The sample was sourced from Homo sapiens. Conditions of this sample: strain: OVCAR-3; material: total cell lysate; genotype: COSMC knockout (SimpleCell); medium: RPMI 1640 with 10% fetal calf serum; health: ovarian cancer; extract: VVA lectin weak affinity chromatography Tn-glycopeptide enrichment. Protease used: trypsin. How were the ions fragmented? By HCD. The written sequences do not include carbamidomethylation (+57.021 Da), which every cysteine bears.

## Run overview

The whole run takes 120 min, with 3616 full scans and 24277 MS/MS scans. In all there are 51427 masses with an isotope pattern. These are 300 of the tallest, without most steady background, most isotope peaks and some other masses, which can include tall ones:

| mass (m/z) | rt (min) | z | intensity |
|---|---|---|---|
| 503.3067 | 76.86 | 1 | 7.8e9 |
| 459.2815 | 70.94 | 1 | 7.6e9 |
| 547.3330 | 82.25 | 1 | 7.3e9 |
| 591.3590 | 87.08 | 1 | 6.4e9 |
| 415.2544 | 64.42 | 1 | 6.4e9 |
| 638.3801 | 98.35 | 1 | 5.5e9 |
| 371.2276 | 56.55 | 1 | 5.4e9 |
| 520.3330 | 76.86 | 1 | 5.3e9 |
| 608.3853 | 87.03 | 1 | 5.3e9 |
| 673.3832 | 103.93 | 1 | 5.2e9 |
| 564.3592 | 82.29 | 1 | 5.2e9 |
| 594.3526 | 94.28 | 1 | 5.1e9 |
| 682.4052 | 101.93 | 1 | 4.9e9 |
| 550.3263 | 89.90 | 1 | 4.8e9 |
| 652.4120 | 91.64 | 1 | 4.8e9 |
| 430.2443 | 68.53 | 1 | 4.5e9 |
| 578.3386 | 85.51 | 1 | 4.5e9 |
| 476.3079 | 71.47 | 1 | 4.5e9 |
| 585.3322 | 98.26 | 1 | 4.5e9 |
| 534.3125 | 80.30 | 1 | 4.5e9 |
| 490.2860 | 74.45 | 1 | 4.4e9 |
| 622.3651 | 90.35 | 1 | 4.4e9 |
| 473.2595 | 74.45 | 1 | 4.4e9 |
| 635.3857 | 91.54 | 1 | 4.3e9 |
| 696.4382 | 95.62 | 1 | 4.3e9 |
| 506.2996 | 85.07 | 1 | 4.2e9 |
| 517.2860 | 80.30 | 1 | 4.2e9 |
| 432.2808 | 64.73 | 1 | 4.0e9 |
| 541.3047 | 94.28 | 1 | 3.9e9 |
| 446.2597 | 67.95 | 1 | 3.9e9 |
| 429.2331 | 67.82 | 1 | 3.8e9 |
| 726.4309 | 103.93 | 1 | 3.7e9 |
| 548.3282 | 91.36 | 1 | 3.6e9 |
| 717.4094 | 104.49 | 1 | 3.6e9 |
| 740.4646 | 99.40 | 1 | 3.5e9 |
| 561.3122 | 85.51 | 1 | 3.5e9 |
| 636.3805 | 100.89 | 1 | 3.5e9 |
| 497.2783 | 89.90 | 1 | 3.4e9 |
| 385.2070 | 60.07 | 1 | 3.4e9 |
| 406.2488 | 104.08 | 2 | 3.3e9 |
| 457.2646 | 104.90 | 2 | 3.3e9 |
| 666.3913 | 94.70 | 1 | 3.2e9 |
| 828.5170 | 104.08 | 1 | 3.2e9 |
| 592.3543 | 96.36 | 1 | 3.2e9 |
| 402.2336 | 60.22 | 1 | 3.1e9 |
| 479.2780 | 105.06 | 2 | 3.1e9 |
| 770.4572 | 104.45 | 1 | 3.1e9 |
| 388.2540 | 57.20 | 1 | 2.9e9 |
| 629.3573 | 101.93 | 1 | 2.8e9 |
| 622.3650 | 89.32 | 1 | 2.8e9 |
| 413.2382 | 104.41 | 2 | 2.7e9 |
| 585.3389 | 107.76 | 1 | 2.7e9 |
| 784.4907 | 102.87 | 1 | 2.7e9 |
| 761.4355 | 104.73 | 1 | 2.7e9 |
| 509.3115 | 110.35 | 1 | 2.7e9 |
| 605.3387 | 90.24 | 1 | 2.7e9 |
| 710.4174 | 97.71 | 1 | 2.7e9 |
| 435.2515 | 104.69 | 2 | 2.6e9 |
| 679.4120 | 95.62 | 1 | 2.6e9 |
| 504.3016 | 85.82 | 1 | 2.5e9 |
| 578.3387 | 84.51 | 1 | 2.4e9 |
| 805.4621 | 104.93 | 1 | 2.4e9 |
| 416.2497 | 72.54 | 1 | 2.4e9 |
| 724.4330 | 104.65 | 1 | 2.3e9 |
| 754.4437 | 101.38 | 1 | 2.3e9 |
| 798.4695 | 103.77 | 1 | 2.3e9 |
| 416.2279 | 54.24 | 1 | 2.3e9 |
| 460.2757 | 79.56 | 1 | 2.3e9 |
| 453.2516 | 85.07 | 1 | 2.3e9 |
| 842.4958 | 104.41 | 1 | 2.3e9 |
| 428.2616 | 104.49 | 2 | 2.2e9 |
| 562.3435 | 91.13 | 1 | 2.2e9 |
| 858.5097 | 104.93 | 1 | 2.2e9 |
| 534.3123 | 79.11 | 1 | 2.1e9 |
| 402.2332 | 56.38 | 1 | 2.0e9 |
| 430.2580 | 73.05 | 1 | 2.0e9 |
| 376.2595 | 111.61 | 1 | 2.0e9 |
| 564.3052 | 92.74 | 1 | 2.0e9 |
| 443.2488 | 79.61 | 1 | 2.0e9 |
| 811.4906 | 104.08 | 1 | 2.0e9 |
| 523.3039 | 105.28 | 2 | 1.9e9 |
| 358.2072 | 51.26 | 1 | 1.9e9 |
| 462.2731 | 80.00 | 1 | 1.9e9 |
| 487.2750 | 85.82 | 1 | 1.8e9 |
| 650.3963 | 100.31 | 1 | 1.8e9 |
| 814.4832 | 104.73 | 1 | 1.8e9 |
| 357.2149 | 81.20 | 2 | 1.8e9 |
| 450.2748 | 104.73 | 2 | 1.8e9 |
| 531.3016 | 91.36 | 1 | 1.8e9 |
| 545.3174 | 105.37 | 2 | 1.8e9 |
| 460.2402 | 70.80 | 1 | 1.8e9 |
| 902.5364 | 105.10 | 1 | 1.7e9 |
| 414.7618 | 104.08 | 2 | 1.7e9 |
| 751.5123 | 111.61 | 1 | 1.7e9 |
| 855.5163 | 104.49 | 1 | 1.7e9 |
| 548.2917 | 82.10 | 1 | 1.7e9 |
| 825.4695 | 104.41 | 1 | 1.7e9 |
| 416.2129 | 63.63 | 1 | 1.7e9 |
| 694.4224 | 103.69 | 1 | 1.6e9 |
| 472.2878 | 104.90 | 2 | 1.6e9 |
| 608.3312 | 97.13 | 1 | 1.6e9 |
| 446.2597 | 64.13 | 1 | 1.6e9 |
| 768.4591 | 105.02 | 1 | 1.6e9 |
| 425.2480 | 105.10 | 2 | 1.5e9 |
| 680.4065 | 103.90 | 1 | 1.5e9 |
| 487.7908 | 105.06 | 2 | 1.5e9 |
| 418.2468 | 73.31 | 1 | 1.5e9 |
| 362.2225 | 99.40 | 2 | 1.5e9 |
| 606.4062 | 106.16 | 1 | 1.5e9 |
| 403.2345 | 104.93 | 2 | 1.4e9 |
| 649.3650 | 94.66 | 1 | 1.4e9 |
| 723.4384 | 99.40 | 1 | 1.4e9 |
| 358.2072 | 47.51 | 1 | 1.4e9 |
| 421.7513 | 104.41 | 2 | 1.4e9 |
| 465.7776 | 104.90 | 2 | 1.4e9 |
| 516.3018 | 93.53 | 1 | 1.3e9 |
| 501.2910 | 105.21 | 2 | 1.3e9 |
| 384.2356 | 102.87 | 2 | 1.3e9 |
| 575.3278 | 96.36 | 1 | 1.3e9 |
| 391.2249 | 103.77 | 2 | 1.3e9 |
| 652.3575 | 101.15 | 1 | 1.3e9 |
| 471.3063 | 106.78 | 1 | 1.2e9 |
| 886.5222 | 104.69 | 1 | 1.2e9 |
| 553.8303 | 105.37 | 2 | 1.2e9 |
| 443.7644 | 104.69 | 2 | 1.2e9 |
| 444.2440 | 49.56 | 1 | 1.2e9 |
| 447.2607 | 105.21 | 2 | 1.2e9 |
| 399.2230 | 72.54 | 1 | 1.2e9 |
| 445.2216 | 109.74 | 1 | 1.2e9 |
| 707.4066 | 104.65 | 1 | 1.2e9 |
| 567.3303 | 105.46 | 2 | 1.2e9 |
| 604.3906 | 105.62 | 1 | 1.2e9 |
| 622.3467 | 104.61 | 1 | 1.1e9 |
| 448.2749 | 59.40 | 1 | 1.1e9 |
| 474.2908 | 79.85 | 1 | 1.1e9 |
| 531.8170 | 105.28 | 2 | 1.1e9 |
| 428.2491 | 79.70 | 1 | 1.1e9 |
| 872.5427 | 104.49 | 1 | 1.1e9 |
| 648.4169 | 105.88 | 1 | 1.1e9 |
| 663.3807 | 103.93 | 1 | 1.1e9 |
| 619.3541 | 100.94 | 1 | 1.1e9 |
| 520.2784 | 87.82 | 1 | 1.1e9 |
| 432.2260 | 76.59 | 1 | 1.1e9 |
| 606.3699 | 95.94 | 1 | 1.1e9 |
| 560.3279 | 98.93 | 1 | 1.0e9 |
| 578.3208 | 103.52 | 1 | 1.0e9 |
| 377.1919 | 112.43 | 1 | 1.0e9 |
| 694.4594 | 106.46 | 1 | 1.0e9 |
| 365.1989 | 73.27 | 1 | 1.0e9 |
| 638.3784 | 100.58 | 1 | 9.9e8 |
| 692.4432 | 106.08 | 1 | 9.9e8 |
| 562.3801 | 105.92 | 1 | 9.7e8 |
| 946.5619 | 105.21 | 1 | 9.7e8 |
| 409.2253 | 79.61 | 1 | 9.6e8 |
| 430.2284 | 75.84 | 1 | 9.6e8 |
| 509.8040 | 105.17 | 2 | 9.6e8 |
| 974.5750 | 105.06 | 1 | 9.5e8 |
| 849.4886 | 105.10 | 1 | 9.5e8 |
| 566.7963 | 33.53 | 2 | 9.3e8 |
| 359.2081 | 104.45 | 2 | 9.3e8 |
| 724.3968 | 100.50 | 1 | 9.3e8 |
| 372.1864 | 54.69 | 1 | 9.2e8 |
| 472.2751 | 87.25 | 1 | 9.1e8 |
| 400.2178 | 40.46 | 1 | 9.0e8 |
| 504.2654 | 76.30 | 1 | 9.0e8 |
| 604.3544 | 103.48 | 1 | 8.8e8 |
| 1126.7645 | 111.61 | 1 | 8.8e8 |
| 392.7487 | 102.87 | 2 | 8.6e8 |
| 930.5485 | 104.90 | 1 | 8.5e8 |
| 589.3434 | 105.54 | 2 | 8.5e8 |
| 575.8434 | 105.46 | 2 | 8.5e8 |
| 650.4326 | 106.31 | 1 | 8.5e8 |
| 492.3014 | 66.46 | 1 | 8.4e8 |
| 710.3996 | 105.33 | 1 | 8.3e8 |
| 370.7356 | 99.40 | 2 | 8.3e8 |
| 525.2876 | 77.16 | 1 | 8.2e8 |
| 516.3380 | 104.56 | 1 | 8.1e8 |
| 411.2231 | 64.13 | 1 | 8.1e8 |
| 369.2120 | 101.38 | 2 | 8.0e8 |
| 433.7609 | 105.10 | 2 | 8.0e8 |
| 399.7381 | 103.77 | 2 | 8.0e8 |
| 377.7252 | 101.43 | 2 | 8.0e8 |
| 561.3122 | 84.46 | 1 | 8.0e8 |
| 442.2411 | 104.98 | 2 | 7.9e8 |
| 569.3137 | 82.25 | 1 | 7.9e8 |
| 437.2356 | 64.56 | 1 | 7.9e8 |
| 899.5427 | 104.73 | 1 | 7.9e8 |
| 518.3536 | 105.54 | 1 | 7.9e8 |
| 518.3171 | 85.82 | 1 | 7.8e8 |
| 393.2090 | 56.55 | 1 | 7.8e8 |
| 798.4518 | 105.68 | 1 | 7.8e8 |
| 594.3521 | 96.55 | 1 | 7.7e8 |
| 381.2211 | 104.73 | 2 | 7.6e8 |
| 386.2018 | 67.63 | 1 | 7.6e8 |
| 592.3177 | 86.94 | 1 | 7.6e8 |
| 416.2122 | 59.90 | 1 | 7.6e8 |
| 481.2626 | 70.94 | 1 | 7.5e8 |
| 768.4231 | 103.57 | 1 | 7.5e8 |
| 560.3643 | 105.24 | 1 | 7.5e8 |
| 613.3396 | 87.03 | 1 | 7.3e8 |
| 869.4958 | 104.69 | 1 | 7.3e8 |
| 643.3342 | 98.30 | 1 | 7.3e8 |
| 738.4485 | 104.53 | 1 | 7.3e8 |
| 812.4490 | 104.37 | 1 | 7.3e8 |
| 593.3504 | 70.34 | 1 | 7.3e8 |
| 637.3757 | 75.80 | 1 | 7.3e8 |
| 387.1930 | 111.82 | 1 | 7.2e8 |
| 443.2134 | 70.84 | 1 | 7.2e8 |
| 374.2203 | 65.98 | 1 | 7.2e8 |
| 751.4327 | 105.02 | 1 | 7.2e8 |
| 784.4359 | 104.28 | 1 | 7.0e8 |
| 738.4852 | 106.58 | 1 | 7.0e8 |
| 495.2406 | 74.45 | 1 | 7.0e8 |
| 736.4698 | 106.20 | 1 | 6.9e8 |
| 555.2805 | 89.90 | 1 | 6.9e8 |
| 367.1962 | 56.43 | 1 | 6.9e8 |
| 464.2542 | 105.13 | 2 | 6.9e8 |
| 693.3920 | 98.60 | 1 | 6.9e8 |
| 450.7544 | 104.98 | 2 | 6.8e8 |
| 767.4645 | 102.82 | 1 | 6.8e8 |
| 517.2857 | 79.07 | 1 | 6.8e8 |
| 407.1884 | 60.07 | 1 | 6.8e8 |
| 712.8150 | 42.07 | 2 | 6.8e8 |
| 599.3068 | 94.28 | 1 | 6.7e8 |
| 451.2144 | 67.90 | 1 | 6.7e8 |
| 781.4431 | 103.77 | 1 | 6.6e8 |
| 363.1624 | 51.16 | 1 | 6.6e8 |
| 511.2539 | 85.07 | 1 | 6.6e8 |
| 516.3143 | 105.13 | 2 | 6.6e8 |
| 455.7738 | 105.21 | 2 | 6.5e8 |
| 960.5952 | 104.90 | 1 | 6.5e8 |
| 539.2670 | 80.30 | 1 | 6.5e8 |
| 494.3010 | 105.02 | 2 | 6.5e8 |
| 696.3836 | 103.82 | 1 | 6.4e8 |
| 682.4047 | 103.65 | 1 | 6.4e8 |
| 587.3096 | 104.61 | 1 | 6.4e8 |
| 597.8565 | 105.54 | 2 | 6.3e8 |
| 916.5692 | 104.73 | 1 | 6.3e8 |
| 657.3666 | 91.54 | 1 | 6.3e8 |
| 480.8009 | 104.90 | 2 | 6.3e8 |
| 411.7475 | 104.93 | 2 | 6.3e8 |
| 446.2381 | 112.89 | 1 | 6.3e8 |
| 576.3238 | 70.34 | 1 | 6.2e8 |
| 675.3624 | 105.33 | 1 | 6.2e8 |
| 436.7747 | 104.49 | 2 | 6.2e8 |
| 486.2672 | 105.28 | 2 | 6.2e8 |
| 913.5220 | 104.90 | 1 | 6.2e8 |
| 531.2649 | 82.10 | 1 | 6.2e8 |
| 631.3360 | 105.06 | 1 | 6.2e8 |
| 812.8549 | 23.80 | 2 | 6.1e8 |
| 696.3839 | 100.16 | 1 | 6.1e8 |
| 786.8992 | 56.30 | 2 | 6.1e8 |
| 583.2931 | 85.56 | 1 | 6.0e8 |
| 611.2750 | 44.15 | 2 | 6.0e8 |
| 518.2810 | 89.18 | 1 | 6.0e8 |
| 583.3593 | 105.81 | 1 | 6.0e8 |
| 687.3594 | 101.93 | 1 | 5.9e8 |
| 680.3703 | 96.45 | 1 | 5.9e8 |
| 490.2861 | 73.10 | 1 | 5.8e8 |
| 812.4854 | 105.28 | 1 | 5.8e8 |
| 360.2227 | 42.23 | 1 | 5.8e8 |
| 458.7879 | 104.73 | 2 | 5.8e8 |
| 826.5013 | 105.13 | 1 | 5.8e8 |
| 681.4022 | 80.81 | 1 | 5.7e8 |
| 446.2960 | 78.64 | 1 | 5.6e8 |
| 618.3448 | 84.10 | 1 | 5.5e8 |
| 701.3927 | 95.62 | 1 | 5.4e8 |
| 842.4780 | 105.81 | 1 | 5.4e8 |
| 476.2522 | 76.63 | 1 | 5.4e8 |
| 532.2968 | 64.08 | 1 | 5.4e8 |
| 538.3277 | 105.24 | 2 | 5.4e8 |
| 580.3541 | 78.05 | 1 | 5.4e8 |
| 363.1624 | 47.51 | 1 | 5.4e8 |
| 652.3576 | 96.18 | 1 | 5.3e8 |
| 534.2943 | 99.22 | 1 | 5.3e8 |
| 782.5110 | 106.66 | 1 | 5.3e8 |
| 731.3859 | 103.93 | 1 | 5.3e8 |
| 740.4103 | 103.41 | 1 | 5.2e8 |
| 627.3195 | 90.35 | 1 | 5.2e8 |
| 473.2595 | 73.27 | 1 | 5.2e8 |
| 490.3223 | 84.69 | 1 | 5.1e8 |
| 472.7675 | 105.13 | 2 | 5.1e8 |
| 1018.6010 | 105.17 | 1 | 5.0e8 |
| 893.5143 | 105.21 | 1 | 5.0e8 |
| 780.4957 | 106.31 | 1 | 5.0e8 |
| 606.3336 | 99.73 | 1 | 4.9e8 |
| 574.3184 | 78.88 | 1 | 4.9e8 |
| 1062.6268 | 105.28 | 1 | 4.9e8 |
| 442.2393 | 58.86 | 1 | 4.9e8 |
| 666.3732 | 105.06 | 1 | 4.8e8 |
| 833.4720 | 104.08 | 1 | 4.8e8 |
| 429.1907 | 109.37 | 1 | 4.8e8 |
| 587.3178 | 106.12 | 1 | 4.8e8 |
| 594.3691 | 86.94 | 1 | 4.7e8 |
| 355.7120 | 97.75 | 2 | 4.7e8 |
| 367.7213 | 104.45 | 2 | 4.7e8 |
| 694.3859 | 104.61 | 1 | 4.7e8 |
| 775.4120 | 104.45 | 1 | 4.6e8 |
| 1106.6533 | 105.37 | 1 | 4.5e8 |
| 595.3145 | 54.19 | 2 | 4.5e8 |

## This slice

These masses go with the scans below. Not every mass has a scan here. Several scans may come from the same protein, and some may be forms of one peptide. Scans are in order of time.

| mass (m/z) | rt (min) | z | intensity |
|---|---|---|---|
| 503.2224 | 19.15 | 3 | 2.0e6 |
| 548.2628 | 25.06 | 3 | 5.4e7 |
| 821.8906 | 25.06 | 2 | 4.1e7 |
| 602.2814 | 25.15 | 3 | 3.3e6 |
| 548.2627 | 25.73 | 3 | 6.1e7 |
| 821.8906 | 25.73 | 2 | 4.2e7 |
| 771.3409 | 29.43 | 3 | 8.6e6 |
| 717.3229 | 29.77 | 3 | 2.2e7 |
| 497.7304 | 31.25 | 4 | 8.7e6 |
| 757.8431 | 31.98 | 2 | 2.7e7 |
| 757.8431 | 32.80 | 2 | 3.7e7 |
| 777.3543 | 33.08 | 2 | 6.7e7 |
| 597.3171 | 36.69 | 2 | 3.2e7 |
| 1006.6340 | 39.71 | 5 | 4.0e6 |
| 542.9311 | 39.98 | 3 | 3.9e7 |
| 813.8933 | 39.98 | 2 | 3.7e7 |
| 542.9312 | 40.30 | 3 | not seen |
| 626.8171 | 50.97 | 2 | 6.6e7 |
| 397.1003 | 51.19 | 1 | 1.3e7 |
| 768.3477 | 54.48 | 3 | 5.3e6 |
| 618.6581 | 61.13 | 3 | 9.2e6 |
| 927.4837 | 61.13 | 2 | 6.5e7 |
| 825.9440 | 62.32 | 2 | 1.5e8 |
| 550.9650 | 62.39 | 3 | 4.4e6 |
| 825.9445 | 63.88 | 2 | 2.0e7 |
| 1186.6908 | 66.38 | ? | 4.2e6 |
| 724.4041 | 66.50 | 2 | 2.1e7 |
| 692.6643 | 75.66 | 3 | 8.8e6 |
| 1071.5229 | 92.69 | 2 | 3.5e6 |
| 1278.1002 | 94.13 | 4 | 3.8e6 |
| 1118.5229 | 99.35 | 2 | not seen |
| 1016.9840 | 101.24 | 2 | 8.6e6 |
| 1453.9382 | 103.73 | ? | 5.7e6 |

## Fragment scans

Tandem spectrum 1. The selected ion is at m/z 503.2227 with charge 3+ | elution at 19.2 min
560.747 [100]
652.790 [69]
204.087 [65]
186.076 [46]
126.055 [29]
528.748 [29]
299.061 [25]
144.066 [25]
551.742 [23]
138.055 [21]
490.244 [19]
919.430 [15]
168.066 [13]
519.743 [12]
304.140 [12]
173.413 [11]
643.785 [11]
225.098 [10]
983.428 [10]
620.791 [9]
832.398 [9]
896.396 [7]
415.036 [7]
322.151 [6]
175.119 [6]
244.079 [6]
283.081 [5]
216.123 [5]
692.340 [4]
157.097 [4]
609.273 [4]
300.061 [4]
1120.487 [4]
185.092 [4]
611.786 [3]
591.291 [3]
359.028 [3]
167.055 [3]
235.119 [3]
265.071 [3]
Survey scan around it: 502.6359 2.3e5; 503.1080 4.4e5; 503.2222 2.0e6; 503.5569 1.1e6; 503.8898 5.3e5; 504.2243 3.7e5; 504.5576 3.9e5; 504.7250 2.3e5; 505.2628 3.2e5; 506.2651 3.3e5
Possible identities:
1. SPHSGM[+15.9949]TTPMSR + O-linked sugar of composition HexNAc1 (+203.079 Da) (site open) - 90%
Source protein: Mucin-16 (MUC16, Q8WXI7)
Peak annotations: 138.055: HexNAc fragment oxonium, 144.066: HexNAc fragment oxonium, 157.097: a2, 168.066: HexNAc-2H2O oxonium, 175.119: y1, 185.092: b2, 186.076: HexNAc-H2O oxonium, 204.087: HexNAc oxonium, 225.098: internal HS, 235.119: internal PH, 304.140: b3-H2O, 322.151: b3, 490.244: y4, 528.748: y10-CH4SO++, 551.742: y10-H2O++, 560.747: y10++, 591.291: y5, 609.273: y11++, 652.790: Y0++, 692.340: y6, 832.398: y8-CH4SO, 896.396: y8, 919.430: y9-CH4SO, 983.428: y9, 1120.487: y10

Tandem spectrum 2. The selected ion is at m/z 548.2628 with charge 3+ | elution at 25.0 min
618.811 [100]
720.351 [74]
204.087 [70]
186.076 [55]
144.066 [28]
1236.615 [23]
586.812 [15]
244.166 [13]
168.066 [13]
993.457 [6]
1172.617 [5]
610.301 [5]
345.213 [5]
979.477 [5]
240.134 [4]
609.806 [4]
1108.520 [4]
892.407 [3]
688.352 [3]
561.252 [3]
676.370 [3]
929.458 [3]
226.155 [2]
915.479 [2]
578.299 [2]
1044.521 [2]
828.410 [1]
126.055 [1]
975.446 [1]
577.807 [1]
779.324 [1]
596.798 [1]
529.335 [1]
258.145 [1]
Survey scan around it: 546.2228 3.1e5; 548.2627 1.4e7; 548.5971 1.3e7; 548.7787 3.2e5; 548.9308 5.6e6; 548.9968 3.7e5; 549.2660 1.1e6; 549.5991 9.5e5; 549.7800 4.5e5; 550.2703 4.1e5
Possible identities:
1. KES[+203.0794]T[+203.0794]DM[+15.9949]AITPK - 40%
Source protein: Mucin-16 (MUC16, Q8WXI7), if the peptide is right
Peak annotations: 226.155: y2-H2O, 240.134: b2-H2O, 244.166: y2, 258.145: b2, 345.213: y3, 529.335: y5, 676.370: y6

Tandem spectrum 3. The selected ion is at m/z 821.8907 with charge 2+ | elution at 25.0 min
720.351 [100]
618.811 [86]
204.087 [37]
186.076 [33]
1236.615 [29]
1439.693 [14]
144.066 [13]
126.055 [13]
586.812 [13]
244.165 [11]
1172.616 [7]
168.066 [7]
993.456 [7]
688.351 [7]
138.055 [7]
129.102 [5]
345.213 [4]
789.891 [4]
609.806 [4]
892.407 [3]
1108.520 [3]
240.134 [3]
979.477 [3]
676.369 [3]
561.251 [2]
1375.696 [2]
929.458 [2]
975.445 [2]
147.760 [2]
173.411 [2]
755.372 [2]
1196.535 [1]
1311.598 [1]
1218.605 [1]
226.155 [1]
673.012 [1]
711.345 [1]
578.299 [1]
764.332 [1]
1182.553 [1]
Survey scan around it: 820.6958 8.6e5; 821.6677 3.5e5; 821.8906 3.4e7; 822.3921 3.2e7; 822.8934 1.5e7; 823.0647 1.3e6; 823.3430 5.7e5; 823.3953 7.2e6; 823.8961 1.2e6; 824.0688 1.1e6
Possible identities:
1. KESTDM[+15.9949]AITPK with O-linked sugar of composition HexNAc2 (+406.159 Da) (unlocalised) - 90%
Source protein: Mucin-16 (MUC16, Q8WXI7)
Peak annotations: 129.102: y1-H2O, 138.055: HexNAc fragment oxonium, 144.066: HexNAc fragment oxonium, 168.066: HexNAc-2H2O oxonium, 186.076: HexNAc-H2O oxonium, 204.087: HexNAc oxonium, 226.155: y2-H2O, 240.134: b2-H2O, 244.165: y2, 345.213: y3, 561.251: b5, 618.811: Y0++, 676.369: y6, 720.351: Y1++, 789.891: p-CH4SO++, 892.407: b8, 929.458: b9-CH4SO, 975.445: b9-H2O, 979.477: y9, 993.456: b9, 1108.520: y10, 1236.615: Y0, 1439.693: Y1

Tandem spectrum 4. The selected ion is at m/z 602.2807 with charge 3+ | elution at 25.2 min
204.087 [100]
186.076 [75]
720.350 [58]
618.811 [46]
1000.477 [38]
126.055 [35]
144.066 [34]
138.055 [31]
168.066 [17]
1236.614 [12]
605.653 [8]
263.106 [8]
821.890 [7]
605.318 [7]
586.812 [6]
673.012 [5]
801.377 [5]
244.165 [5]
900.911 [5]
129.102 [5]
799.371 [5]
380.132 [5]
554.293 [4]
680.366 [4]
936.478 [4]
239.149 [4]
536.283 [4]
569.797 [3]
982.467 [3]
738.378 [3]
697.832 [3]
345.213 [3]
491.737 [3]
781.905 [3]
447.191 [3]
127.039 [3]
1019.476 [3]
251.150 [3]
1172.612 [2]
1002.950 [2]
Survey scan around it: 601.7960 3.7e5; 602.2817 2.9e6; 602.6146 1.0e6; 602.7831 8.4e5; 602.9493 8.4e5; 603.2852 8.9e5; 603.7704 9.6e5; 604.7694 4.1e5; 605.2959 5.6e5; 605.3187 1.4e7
Possible identities: no reliable match

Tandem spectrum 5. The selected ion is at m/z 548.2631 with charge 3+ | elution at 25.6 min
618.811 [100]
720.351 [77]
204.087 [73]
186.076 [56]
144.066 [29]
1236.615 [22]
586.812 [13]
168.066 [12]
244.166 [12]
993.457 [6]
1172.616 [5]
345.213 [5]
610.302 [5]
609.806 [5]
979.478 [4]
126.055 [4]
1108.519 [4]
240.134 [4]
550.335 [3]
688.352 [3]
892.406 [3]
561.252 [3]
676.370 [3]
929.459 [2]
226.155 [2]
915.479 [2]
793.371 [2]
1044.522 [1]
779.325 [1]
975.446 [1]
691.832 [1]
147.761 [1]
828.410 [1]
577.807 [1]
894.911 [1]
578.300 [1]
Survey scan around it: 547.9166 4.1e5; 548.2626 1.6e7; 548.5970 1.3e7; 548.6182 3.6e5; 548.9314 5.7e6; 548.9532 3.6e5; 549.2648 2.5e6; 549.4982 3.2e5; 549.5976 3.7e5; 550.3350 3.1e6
Possible identities:
1. KES[+203.0794]T[+203.0794]DM[+15.9949]AITPK - 40%
Source protein: Mucin-16 (MUC16, Q8WXI7), if the peptide is right
Peak annotations: 226.155: y2-H2O, 240.134: b2-H2O, 244.166: y2, 345.213: y3, 676.370: y6

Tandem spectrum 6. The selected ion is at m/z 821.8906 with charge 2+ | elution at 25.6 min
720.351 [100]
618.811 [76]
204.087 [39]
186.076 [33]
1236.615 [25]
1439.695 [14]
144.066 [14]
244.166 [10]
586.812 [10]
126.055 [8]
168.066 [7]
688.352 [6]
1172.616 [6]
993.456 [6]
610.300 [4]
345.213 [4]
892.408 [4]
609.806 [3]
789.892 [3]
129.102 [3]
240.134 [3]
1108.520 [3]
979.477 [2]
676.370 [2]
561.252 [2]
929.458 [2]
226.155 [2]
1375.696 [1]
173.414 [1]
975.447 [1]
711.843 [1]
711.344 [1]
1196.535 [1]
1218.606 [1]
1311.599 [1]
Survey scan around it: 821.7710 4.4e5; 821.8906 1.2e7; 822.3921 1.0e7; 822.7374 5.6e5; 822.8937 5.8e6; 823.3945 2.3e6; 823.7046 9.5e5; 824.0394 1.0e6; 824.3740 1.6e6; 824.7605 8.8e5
Possible identities: no reliable match

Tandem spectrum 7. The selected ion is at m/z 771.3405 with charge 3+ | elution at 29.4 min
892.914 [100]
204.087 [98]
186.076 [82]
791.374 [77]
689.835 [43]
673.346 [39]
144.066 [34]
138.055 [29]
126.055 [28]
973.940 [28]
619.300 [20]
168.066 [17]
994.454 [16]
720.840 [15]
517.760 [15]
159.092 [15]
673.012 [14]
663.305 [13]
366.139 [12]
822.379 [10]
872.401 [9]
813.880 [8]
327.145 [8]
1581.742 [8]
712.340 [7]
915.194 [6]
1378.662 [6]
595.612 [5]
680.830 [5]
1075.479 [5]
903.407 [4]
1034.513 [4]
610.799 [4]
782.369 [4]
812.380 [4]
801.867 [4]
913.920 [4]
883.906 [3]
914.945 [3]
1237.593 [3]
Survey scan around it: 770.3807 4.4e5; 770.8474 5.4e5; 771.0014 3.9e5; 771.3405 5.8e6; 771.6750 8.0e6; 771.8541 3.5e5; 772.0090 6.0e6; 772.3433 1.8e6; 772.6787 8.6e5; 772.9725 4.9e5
Possible identities: unidentified

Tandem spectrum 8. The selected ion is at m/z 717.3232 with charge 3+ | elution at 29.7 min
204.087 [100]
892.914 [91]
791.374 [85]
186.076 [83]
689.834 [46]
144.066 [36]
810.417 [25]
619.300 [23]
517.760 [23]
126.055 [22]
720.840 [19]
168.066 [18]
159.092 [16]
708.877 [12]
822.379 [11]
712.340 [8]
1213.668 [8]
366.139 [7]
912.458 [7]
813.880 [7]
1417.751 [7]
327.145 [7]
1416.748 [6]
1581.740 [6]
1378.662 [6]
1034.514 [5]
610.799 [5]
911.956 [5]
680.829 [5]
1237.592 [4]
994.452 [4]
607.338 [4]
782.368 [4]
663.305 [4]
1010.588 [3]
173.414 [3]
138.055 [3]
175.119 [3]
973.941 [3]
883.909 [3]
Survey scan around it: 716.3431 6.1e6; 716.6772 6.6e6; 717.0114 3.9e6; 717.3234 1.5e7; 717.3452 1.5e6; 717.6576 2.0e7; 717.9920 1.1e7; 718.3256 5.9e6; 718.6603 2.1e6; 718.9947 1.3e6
Possible identities: unidentified

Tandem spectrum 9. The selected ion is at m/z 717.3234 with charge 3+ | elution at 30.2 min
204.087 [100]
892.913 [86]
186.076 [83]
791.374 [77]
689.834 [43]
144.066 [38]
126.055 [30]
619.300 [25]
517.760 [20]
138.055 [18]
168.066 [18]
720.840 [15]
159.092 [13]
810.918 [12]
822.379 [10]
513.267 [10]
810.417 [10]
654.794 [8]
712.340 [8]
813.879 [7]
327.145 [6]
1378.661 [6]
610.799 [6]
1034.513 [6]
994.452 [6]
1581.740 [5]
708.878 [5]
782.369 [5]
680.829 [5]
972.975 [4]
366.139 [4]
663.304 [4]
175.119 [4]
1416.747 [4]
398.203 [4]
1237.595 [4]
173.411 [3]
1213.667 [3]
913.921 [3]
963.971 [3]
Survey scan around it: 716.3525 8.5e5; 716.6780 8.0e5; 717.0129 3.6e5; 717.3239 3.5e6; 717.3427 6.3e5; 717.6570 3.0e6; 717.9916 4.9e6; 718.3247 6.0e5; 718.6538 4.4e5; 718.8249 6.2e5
Possible identities: unknown

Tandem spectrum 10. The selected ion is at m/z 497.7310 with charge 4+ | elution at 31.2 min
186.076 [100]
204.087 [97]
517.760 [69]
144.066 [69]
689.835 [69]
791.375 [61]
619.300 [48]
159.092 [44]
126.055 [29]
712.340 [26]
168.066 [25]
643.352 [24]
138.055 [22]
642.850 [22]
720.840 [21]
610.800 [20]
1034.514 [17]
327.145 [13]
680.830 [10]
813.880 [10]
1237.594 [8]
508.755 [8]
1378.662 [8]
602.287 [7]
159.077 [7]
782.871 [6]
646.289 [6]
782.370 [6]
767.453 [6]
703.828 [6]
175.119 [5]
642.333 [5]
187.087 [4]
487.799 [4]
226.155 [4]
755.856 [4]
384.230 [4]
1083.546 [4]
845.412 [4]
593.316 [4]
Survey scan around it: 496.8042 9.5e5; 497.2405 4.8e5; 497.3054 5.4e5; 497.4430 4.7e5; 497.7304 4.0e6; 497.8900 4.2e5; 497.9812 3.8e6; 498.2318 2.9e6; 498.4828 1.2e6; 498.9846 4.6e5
Possible identities: none found

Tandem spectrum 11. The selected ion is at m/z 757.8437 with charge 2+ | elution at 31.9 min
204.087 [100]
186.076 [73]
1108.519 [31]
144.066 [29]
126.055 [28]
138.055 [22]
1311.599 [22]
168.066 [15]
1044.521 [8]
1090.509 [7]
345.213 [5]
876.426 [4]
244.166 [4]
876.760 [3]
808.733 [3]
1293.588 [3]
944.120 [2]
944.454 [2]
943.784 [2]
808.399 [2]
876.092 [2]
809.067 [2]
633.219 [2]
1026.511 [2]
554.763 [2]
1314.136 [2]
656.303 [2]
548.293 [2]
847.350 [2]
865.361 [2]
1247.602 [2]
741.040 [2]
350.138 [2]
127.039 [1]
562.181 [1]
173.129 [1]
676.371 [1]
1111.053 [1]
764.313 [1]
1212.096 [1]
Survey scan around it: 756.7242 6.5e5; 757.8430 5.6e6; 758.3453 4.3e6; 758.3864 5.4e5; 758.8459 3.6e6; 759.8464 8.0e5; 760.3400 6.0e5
Possible identities: no confident match

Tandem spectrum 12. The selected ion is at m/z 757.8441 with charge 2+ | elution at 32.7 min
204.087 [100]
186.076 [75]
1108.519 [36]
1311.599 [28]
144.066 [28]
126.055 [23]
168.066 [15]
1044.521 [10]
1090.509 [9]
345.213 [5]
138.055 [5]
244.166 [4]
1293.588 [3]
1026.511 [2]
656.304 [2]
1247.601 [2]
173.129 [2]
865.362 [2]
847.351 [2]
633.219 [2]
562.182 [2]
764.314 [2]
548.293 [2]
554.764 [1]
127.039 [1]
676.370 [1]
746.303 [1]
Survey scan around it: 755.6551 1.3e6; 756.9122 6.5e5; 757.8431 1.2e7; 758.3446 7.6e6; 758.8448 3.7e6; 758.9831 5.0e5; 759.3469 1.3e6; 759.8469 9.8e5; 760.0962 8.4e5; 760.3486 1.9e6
Possible identities: unknown

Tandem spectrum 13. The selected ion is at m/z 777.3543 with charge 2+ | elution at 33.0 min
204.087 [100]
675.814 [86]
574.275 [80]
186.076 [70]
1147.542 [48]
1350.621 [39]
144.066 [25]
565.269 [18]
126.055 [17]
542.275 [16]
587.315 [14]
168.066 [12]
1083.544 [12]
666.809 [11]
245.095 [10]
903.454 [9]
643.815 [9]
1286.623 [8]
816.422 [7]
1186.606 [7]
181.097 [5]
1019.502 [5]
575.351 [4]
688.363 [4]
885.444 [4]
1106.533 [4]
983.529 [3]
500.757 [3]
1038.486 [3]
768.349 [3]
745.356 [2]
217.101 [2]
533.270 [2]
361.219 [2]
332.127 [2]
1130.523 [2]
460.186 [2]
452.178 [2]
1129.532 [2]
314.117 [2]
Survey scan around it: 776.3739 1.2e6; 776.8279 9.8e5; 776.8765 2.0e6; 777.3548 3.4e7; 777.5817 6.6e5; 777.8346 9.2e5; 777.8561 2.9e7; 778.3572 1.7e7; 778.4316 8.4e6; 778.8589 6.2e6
Possible identities:
1. M[+15.9949]PS[+203.0794]GAT[+203.0794]PEVSR - 35%
Source protein: Mucin-16 (MUC16, Q8WXI7), if the peptide is right
Peak annotations: 181.097: b2-CH4SO, 217.101: a2, 245.095: b2, 361.219: y3, 587.315: y5, 745.356: p-CH4SO++, 768.349: p-H2O++, 1019.502: y8

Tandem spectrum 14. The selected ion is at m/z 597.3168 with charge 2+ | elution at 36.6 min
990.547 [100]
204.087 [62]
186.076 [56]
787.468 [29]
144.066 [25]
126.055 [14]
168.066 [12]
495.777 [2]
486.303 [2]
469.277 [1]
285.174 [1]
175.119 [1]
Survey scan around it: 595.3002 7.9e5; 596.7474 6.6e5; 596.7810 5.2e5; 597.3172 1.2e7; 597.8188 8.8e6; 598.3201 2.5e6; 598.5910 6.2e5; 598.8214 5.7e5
Possible identities:
1. IS[+203.0794]T[+203.0794]PLTR - 40%
Source protein: Mucin-16 (MUC16, Q8WXI7), if the peptide is right
Peak annotations: 175.119: y1, 469.277: y4-NH3, 486.303: y4

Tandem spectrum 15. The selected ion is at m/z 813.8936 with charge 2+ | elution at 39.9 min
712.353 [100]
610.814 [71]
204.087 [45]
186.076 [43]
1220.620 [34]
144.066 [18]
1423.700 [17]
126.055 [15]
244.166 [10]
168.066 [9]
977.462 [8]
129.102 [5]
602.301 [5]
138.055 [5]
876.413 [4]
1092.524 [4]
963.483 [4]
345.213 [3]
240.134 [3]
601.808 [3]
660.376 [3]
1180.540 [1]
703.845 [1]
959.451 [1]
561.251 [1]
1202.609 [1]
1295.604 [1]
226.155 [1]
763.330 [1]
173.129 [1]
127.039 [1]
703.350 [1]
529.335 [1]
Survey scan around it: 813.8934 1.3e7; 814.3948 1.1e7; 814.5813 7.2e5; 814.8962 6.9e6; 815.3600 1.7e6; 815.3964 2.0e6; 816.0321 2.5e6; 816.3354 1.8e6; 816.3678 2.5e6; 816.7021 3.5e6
Possible identities:
1. KESTDMAITPK and O-linked sugar of composition HexNAc2 (+406.159 Da), position not fixed by the fragments - 90%
Source protein: Mucin-16 (MUC16, Q8WXI7)
Peak annotations: 129.102: y1-H2O, 138.055: HexNAc fragment oxonium, 144.066: HexNAc fragment oxonium, 168.066: HexNAc-2H2O oxonium, 186.076: HexNAc-H2O oxonium, 204.087: HexNAc oxonium, 226.155: y2-H2O, 240.134: b2-H2O, 244.166: y2, 345.213: y3, 529.335: y5, 561.251: b5, 610.814: Y0++, 660.376: y6, 712.353: Y1++, 763.330: b7, 876.413: b8, 959.451: b9-H2O, 963.483: y9, 977.462: b9, 1092.524: y10, 1220.620: Y0, 1423.700: Y1

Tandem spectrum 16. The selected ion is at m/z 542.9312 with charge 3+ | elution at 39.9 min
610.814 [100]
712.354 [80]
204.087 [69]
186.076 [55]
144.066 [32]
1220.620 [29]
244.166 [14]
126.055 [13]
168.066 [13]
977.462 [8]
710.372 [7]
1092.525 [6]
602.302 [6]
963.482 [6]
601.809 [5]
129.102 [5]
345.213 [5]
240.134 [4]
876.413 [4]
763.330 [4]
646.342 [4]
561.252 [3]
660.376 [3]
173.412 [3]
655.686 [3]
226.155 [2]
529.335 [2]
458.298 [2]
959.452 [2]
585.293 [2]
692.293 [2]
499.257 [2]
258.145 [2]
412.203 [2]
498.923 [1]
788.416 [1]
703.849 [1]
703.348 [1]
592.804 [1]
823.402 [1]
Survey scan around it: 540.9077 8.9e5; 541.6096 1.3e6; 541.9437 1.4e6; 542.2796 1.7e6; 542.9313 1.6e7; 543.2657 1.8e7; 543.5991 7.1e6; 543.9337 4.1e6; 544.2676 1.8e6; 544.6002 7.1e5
Possible identities:
1. KES[+203.0794]T[+203.0794]DMAITPK - 40%
Source protein: Mucin-16 (MUC16, Q8WXI7), if the peptide is right
Peak annotations: 129.102: y1-H2O, 226.155: y2-H2O, 240.134: b2-H2O, 244.166: y2, 258.145: b2, 345.213: y3, 458.298: y4, 529.335: y5, 660.376: y6

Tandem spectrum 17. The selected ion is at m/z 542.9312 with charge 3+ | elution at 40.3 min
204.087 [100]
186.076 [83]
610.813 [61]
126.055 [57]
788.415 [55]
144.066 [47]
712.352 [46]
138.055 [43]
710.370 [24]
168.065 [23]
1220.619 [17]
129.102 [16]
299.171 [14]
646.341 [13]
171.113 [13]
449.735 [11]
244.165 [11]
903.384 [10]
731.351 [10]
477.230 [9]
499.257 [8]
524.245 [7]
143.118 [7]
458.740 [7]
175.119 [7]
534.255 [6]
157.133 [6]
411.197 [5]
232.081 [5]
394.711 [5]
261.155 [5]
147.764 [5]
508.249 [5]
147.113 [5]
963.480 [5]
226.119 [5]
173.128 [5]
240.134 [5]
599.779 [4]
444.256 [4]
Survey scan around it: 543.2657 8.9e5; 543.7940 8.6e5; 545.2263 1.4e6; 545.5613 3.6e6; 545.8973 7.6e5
Possible identities: unassigned

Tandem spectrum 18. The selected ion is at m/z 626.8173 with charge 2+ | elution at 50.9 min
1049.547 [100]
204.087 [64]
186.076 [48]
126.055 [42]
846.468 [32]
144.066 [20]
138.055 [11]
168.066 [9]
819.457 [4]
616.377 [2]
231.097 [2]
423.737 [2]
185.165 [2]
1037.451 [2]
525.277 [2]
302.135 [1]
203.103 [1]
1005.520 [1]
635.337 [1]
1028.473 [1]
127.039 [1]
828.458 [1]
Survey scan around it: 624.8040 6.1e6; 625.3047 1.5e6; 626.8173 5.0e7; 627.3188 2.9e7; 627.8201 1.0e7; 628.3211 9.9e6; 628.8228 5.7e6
Possible identities: no reliable match

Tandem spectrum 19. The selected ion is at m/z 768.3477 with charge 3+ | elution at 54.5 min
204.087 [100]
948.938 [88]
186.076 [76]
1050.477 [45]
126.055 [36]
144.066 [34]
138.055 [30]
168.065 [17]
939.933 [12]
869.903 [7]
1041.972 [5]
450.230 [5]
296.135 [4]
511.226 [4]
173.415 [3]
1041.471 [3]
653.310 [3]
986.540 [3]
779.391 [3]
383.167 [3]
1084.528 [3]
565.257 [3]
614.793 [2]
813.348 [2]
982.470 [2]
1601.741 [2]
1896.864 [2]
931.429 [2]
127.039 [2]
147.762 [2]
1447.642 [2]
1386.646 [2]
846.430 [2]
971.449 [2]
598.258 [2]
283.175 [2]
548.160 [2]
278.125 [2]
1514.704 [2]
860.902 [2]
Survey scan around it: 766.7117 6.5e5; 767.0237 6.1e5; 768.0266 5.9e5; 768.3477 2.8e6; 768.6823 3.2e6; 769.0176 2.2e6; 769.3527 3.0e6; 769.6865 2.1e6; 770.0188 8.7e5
Possible identities:
1. TGHSGASSQGTFTLDTSSR with O-linked sugar of composition HexNAc2 (+406.159 Da); the site is not settled - 90%
Source protein: Mucin-16 (MUC16, Q8WXI7)
Peak annotations: 138.055: HexNAc fragment oxonium, 144.066: HexNAc fragment oxonium, 168.065: HexNAc-2H2O oxonium, 186.076: HexNAc-H2O oxonium, 204.087: HexNAc oxonium, 278.125: b3-H2O, 296.135: b3, 383.167: b4, 450.230: y4, 511.226: b6, 565.257: y5, 598.258: b7, 779.391: y7, 813.348: b9, 860.902: y17-H2O++, 869.903: y17++, 948.938: Y0++, 1050.477: Y1++, 1084.528: y10, 1386.646: y13, 1447.642: b15, 1514.704: y15, 1601.741: y16, 1896.864: Y0

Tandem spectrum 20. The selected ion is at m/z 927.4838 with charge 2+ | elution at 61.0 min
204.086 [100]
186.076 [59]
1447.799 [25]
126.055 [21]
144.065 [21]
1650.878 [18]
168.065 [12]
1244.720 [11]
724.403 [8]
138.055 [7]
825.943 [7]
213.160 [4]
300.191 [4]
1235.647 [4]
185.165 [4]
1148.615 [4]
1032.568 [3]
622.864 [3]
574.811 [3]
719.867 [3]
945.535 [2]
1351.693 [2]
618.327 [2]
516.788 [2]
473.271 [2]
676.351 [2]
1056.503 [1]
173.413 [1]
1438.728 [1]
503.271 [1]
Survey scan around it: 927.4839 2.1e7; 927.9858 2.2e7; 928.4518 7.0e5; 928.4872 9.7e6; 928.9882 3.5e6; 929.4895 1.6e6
Possible identities: unidentified

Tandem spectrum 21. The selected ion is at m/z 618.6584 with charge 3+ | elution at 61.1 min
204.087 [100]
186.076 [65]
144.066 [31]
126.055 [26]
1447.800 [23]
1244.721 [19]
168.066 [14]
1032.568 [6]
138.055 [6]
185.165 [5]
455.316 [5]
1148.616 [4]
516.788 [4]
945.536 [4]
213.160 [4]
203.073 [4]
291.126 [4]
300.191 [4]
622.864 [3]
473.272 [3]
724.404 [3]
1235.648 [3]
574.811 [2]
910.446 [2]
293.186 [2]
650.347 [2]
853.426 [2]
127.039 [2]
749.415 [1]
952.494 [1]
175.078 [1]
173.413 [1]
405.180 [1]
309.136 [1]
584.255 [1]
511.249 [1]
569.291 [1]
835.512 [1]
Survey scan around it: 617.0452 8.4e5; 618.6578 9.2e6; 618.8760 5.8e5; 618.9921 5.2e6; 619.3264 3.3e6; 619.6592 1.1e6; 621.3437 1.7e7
Possible identities: not identified

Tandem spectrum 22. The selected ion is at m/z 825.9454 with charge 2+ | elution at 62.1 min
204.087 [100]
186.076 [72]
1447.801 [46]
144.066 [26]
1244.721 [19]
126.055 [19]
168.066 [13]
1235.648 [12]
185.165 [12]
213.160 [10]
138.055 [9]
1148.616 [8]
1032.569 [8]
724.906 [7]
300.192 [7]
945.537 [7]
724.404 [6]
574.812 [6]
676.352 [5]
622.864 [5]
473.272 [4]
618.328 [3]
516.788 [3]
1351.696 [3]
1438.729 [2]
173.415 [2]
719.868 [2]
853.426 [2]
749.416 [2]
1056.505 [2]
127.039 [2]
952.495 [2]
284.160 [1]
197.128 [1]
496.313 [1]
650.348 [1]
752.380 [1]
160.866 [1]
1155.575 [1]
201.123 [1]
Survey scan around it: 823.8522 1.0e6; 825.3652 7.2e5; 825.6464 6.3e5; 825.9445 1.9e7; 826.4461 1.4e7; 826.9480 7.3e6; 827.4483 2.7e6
Possible identities: none found

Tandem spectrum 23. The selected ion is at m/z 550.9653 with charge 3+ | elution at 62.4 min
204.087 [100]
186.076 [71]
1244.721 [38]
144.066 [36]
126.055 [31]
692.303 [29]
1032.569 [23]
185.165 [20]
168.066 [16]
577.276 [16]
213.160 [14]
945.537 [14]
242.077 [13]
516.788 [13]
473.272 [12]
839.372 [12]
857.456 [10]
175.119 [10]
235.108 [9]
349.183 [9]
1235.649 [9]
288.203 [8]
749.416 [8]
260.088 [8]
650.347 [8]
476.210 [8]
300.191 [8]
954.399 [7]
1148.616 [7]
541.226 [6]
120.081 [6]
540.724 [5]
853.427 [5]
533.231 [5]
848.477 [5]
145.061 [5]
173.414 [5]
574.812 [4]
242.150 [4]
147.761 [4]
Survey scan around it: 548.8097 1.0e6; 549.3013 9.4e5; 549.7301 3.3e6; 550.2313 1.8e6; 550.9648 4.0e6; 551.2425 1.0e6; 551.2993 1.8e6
Possible identities: unknown

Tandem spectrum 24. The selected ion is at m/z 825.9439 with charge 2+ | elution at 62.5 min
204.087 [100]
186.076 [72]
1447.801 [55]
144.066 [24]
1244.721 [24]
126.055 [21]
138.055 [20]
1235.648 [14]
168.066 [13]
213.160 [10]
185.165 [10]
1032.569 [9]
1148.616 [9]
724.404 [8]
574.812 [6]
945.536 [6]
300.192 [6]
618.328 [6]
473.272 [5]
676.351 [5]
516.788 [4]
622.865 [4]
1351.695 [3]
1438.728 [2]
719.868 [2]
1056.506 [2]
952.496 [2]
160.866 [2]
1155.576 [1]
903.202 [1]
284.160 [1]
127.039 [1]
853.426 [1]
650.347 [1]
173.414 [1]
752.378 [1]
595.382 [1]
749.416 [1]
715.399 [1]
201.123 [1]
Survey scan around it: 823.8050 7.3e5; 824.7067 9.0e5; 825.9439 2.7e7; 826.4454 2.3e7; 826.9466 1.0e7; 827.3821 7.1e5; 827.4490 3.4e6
Possible identities: no confident match

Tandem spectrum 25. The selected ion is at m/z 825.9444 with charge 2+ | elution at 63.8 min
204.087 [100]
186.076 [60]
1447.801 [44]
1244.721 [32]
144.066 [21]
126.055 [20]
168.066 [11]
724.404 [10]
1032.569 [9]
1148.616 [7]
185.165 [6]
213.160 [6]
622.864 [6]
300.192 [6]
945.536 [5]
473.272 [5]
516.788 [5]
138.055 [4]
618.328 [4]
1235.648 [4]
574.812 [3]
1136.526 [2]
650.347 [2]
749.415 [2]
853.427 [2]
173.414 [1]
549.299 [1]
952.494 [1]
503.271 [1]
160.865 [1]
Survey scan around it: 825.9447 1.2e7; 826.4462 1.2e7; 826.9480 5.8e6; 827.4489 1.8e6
Possible identities:
1. VIS[+203.0794]PVVT[+203.0794]SSSIR - 25%
Source protein: Mucin-16 (MUC16, Q8WXI7), if the peptide is right
Peak annotations: 185.165: a2, 213.160: b2, 503.271: b3, 549.299: y5, 574.812: y9++, 853.427: y6, 952.494: y7, 1148.616: y9

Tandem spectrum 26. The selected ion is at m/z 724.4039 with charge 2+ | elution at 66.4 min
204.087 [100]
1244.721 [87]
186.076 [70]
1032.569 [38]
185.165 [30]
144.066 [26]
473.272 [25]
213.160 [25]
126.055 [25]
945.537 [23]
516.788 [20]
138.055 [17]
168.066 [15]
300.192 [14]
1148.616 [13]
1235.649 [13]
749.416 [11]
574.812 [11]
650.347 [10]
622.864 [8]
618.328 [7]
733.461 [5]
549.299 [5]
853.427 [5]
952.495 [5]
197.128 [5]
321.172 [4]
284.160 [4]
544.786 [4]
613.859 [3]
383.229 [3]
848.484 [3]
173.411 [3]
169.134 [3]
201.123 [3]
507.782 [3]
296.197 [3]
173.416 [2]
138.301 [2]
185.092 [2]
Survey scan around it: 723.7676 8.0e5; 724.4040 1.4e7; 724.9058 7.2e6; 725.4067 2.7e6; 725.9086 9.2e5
Possible identities:
1. VISPVVTSSSIR plus O-linked sugar of composition HexNAc1 (+203.079 Da), site not determined - 90%
Source protein: Mucin-16 (MUC16, Q8WXI7)
Peak annotations: 138.055: HexNAc fragment oxonium, 144.066: HexNAc fragment oxonium, 168.066: HexNAc-2H2O oxonium, 169.134: internal PV-CO, 185.092: internal SP, 185.165: a2, 186.076: HexNAc-H2O oxonium, 197.128: internal PV, 201.123: internal IS, 204.087: HexNAc oxonium, 213.160: b2, 284.160: internal SPV, 296.197: internal PVV, 300.192: b3, 383.229: internal SPVV, 473.272: y9++, 507.782: y10-H2O++, 516.788: y10++, 549.299: y5, 622.864: Y0++, 650.347: y6, 749.416: y7, 848.484: y8, 945.537: y9, 1032.569: y10, 1244.721: Y0

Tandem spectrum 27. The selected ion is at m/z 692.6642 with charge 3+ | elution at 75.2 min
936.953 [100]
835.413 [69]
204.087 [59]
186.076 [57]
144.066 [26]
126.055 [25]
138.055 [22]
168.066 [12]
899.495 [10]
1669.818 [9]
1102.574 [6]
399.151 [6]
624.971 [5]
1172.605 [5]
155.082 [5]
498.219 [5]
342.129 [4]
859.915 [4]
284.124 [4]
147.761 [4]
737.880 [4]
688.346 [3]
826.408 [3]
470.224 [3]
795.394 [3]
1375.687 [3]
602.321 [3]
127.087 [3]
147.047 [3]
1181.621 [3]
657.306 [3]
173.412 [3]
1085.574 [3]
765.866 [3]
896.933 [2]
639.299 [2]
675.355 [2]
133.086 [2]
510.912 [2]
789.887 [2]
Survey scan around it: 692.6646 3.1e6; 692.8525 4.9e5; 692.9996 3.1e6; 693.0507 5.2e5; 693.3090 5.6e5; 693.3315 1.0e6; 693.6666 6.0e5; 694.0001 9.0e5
Possible identities:
1. GPEDVSWPSRPSVEK, carrying O-linked sugar of composition HexNAc2 (+406.159 Da) at an undetermined site - 90%
Source protein: Mucin-16 (MUC16, Q8WXI7)
Peak annotations: 127.087: a2, 138.055: HexNAc fragment oxonium, 144.066: HexNAc fragment oxonium, 155.082: b2, 168.066: HexNAc-2H2O oxonium, 186.076: HexNAc-H2O oxonium, 204.087: HexNAc oxonium, 284.124: b3, 342.129: internal PED, 399.151: b4, 470.224: a5, 498.219: b5, 624.971: Y1+++, 639.299: b12-H2O++, 835.413: Y0++, 899.495: y8, 936.953: Y1++, 1085.574: y9, 1172.605: y10, 1669.818: Y0

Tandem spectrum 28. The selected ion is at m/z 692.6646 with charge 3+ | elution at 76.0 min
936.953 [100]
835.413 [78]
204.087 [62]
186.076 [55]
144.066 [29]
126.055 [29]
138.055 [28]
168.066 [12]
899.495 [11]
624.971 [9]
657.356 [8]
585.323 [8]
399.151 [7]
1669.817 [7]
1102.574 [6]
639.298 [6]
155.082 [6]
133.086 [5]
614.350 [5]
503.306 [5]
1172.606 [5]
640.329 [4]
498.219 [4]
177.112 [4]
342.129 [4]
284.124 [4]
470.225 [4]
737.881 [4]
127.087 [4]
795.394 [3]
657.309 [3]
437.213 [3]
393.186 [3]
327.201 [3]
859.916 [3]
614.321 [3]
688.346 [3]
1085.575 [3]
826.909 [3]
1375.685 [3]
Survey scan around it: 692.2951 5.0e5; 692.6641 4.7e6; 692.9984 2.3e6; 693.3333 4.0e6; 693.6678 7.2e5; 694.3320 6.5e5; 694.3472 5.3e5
Possible identities:
1. GPEDVSWPSRPSVEK, carrying O-linked sugar of composition HexNAc2 (+406.159 Da) at an undetermined site - 90%
Source protein: Mucin-16 (MUC16, Q8WXI7)
Peak annotations: 127.087: a2, 138.055: HexNAc fragment oxonium, 144.066: HexNAc fragment oxonium, 155.082: b2, 168.066: HexNAc-2H2O oxonium, 186.076: HexNAc-H2O oxonium, 204.087: HexNAc oxonium, 284.124: b3, 342.129: internal PED, 399.151: b4, 470.225: a5, 498.219: b5, 624.971: Y1+++, 639.298: b12-H2O++, 835.413: Y0++, 899.495: y8, 936.953: Y1++, 1085.575: y9, 1172.606: y10, 1669.817: Y0

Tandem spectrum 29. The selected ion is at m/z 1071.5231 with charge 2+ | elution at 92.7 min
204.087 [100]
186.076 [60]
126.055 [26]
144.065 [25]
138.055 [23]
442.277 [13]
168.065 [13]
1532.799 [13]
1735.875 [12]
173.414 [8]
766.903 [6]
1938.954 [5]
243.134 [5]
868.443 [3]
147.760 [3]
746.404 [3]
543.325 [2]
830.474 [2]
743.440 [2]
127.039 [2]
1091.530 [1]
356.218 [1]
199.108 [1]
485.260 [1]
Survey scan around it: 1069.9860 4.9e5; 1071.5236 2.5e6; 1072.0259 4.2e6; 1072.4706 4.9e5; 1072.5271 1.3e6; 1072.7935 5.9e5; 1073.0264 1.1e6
Possible identities:
1. IEIESMSSLTPGLR with O-linked sugar of composition HexNAc3 (+609.238 Da); the site is not settled - 90%
Source protein: Mucin-16 (MUC16, Q8WXI7)
Peak annotations: 138.055: HexNAc fragment oxonium, 144.065: HexNAc fragment oxonium, 168.065: HexNAc-2H2O oxonium, 186.076: HexNAc-H2O oxonium, 199.108: internal TP, 204.087: HexNAc oxonium, 243.134: b2, 356.218: b3, 442.277: y4, 485.260: b4, 543.325: y5, 743.440: y7, 766.903: Y0++, 830.474: y8, 868.443: Y1++, 1091.530: b10, 1532.799: Y0, 1735.875: Y1

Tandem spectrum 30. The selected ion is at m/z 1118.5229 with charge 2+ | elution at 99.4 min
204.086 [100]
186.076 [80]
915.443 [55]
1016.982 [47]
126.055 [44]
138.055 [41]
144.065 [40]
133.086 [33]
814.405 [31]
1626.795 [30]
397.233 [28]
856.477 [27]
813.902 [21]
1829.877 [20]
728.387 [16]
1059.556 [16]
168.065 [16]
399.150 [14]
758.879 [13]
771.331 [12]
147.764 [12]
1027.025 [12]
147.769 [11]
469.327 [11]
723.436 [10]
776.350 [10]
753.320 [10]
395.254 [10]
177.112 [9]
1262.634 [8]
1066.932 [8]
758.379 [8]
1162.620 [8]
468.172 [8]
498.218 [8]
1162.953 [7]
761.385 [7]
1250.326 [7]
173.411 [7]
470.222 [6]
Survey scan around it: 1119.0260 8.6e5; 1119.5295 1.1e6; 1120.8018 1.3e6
Possible identities: none found

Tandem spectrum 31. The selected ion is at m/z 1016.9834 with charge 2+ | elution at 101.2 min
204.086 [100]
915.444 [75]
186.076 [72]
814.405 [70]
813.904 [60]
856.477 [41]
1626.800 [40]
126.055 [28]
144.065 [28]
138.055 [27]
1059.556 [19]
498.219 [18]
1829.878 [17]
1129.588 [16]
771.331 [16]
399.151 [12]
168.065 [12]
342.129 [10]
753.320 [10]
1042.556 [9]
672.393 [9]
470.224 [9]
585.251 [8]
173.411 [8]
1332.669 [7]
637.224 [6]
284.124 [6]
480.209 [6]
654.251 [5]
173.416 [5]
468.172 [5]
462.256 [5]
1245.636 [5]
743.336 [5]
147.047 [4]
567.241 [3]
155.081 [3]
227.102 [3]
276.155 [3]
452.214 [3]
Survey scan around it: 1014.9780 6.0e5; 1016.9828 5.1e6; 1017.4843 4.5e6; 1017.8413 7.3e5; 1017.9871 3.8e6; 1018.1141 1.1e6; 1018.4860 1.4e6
Possible identities:
1. GPEDVSWPSPLSVEK and O-linked sugar of composition HexNAc2 (+406.159 Da), position not fixed by the fragments - 90%
Source protein: Mucin-16 (MUC16, Q8WXI7)
Peak annotations: 138.055: HexNAc fragment oxonium, 144.065: HexNAc fragment oxonium, 155.081: b2, 168.065: HexNAc-2H2O oxonium, 186.076: HexNAc-H2O oxonium, 204.086: HexNAc oxonium, 227.102: internal PE, 276.155: y2, 284.124: b3, 342.129: internal PED, 399.151: b4, 462.256: y4, 470.224: a5, 480.209: b5-H2O, 498.219: b5, 567.241: b6-H2O, 585.251: b6, 672.393: y6, 743.336: a7, 753.320: b7-H2O, 771.331: b7, 813.904: Y0++, 814.405: Y0++ isotope, 856.477: y8, 915.444: Y1++, 1042.556: y9, 1129.588: y10, 1626.800: Y0, 1829.878: Y1

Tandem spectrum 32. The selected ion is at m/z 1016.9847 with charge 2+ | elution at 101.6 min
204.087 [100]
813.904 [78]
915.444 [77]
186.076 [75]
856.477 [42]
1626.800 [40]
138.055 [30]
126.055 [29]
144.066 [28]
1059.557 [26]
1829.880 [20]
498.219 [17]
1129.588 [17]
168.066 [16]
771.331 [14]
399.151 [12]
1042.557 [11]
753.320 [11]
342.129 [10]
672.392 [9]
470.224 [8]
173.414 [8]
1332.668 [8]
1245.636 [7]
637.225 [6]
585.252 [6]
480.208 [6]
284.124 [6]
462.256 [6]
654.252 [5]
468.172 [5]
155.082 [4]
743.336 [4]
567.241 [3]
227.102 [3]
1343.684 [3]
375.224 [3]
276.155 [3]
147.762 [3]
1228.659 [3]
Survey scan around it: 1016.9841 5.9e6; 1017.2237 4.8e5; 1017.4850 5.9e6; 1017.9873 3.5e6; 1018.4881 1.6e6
Possible identities:
1. GPEDVSWPSPLSVEK plus O-linked sugar of composition HexNAc2 (+406.159 Da), site not determined - 90%
Source protein: Mucin-16 (MUC16, Q8WXI7)
Peak annotations: 138.055: HexNAc fragment oxonium, 144.066: HexNAc fragment oxonium, 155.082: b2, 168.066: HexNAc-2H2O oxonium, 186.076: HexNAc-H2O oxonium, 204.087: HexNAc oxonium, 227.102: internal PE, 276.155: y2, 284.124: b3, 342.129: internal PED, 375.224: y3, 399.151: b4, 462.256: y4, 470.224: a5, 480.208: b5-H2O, 498.219: b5, 567.241: b6-H2O, 585.252: b6, 672.392: y6, 743.336: a7, 753.320: b7-H2O, 771.331: b7, 813.904: Y0++, 856.477: y8, 915.444: Y1++, 1042.557: y9, 1129.588: y10, 1228.659: y11, 1343.684: y12, 1626.800: Y0, 1829.880: Y1

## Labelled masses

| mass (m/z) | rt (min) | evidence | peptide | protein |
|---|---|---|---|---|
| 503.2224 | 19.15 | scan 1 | SPHSGM[+15.9949]TTPMSR with O-linked sugar of composition HexNAc1 (+203.079 Da) (unlocalised) | MUC16 |
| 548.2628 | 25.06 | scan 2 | KES[+203.0794]T[+203.0794]DM[+15.9949]AITPK (only a guess) | MUC16, if the peptide is right |
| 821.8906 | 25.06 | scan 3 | KESTDM[+15.9949]AITPK with O-linked sugar of composition HexNAc2 (+406.159 Da); the site is not settled | MUC16 |
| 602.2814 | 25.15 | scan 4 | no label | - |
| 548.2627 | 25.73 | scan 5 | KES[+203.0794]T[+203.0794]DM[+15.9949]AITPK (only a guess) | MUC16, if the peptide is right |
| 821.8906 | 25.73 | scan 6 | no label | - |
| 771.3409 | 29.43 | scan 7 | no label | - |
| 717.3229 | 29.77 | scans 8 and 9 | no label | - |
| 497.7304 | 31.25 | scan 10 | no label | - |
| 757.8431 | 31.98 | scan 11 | no label | - |
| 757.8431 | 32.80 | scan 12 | no label | - |
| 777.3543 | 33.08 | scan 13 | M[+15.9949]PS[+203.0794]GAT[+203.0794]PEVSR (only a guess) | MUC16, if the peptide is right |
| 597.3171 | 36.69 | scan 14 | IS[+203.0794]T[+203.0794]PLTR (only a guess) | MUC16, if the peptide is right |
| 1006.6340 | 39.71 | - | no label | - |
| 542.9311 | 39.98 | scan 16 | KES[+203.0794]T[+203.0794]DMAITPK (only a guess) | MUC16, if the peptide is right |
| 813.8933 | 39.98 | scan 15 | KESTDMAITPK, carrying O-linked sugar of composition HexNAc2 (+406.159 Da) at an undetermined site | MUC16 |
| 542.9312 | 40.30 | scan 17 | no label | - |
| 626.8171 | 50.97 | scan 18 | no label | - |
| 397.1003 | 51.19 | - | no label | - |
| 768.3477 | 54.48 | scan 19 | TGHSGASSQGTFTLDTSSR and O-linked sugar of composition HexNAc2 (+406.159 Da), position not fixed by the fragments | MUC16 |
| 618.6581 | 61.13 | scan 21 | no label | - |
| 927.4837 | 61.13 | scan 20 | no label | - |
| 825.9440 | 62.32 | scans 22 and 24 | no label | - |
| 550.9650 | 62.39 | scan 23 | no label | - |
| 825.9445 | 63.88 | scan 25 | VIS[+203.0794]PVVT[+203.0794]SSSIR (only a guess) | MUC16, if the peptide is right |
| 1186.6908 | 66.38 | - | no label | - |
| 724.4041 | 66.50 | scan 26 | VISPVVTSSSIR with O-linked sugar of composition HexNAc1 (+203.079 Da); the site is not settled | MUC16 |
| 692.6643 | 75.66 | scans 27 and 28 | GPEDVSWPSRPSVEK with O-linked sugar of composition HexNAc2 (+406.159 Da); the site is not settled | MUC16 |
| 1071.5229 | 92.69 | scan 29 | IEIESMSSLTPGLR with O-linked sugar of composition HexNAc3 (+609.238 Da); the site is not settled | MUC16 |
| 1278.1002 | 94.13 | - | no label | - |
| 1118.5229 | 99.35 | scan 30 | no label | - |
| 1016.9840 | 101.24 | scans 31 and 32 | GPEDVSWPSPLSVEK, carrying O-linked sugar of composition HexNAc2 (+406.159 Da) at an undetermined site | MUC16 |
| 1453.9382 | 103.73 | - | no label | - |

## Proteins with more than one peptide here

- Scans 1, 3, 15, 19, 26, 27, 28, 29, 31 and 32: 7 peptides of Mucin-16 (MUC16, Q8WXI7). These scans cover residues 8791-8809, 8823-8849, 9360-9370, 9415-9429, 9545-9556 and 9573-9586 of its 14507 residues. Scans 2, 5, 13, 14, 16 and 25 may belong here too.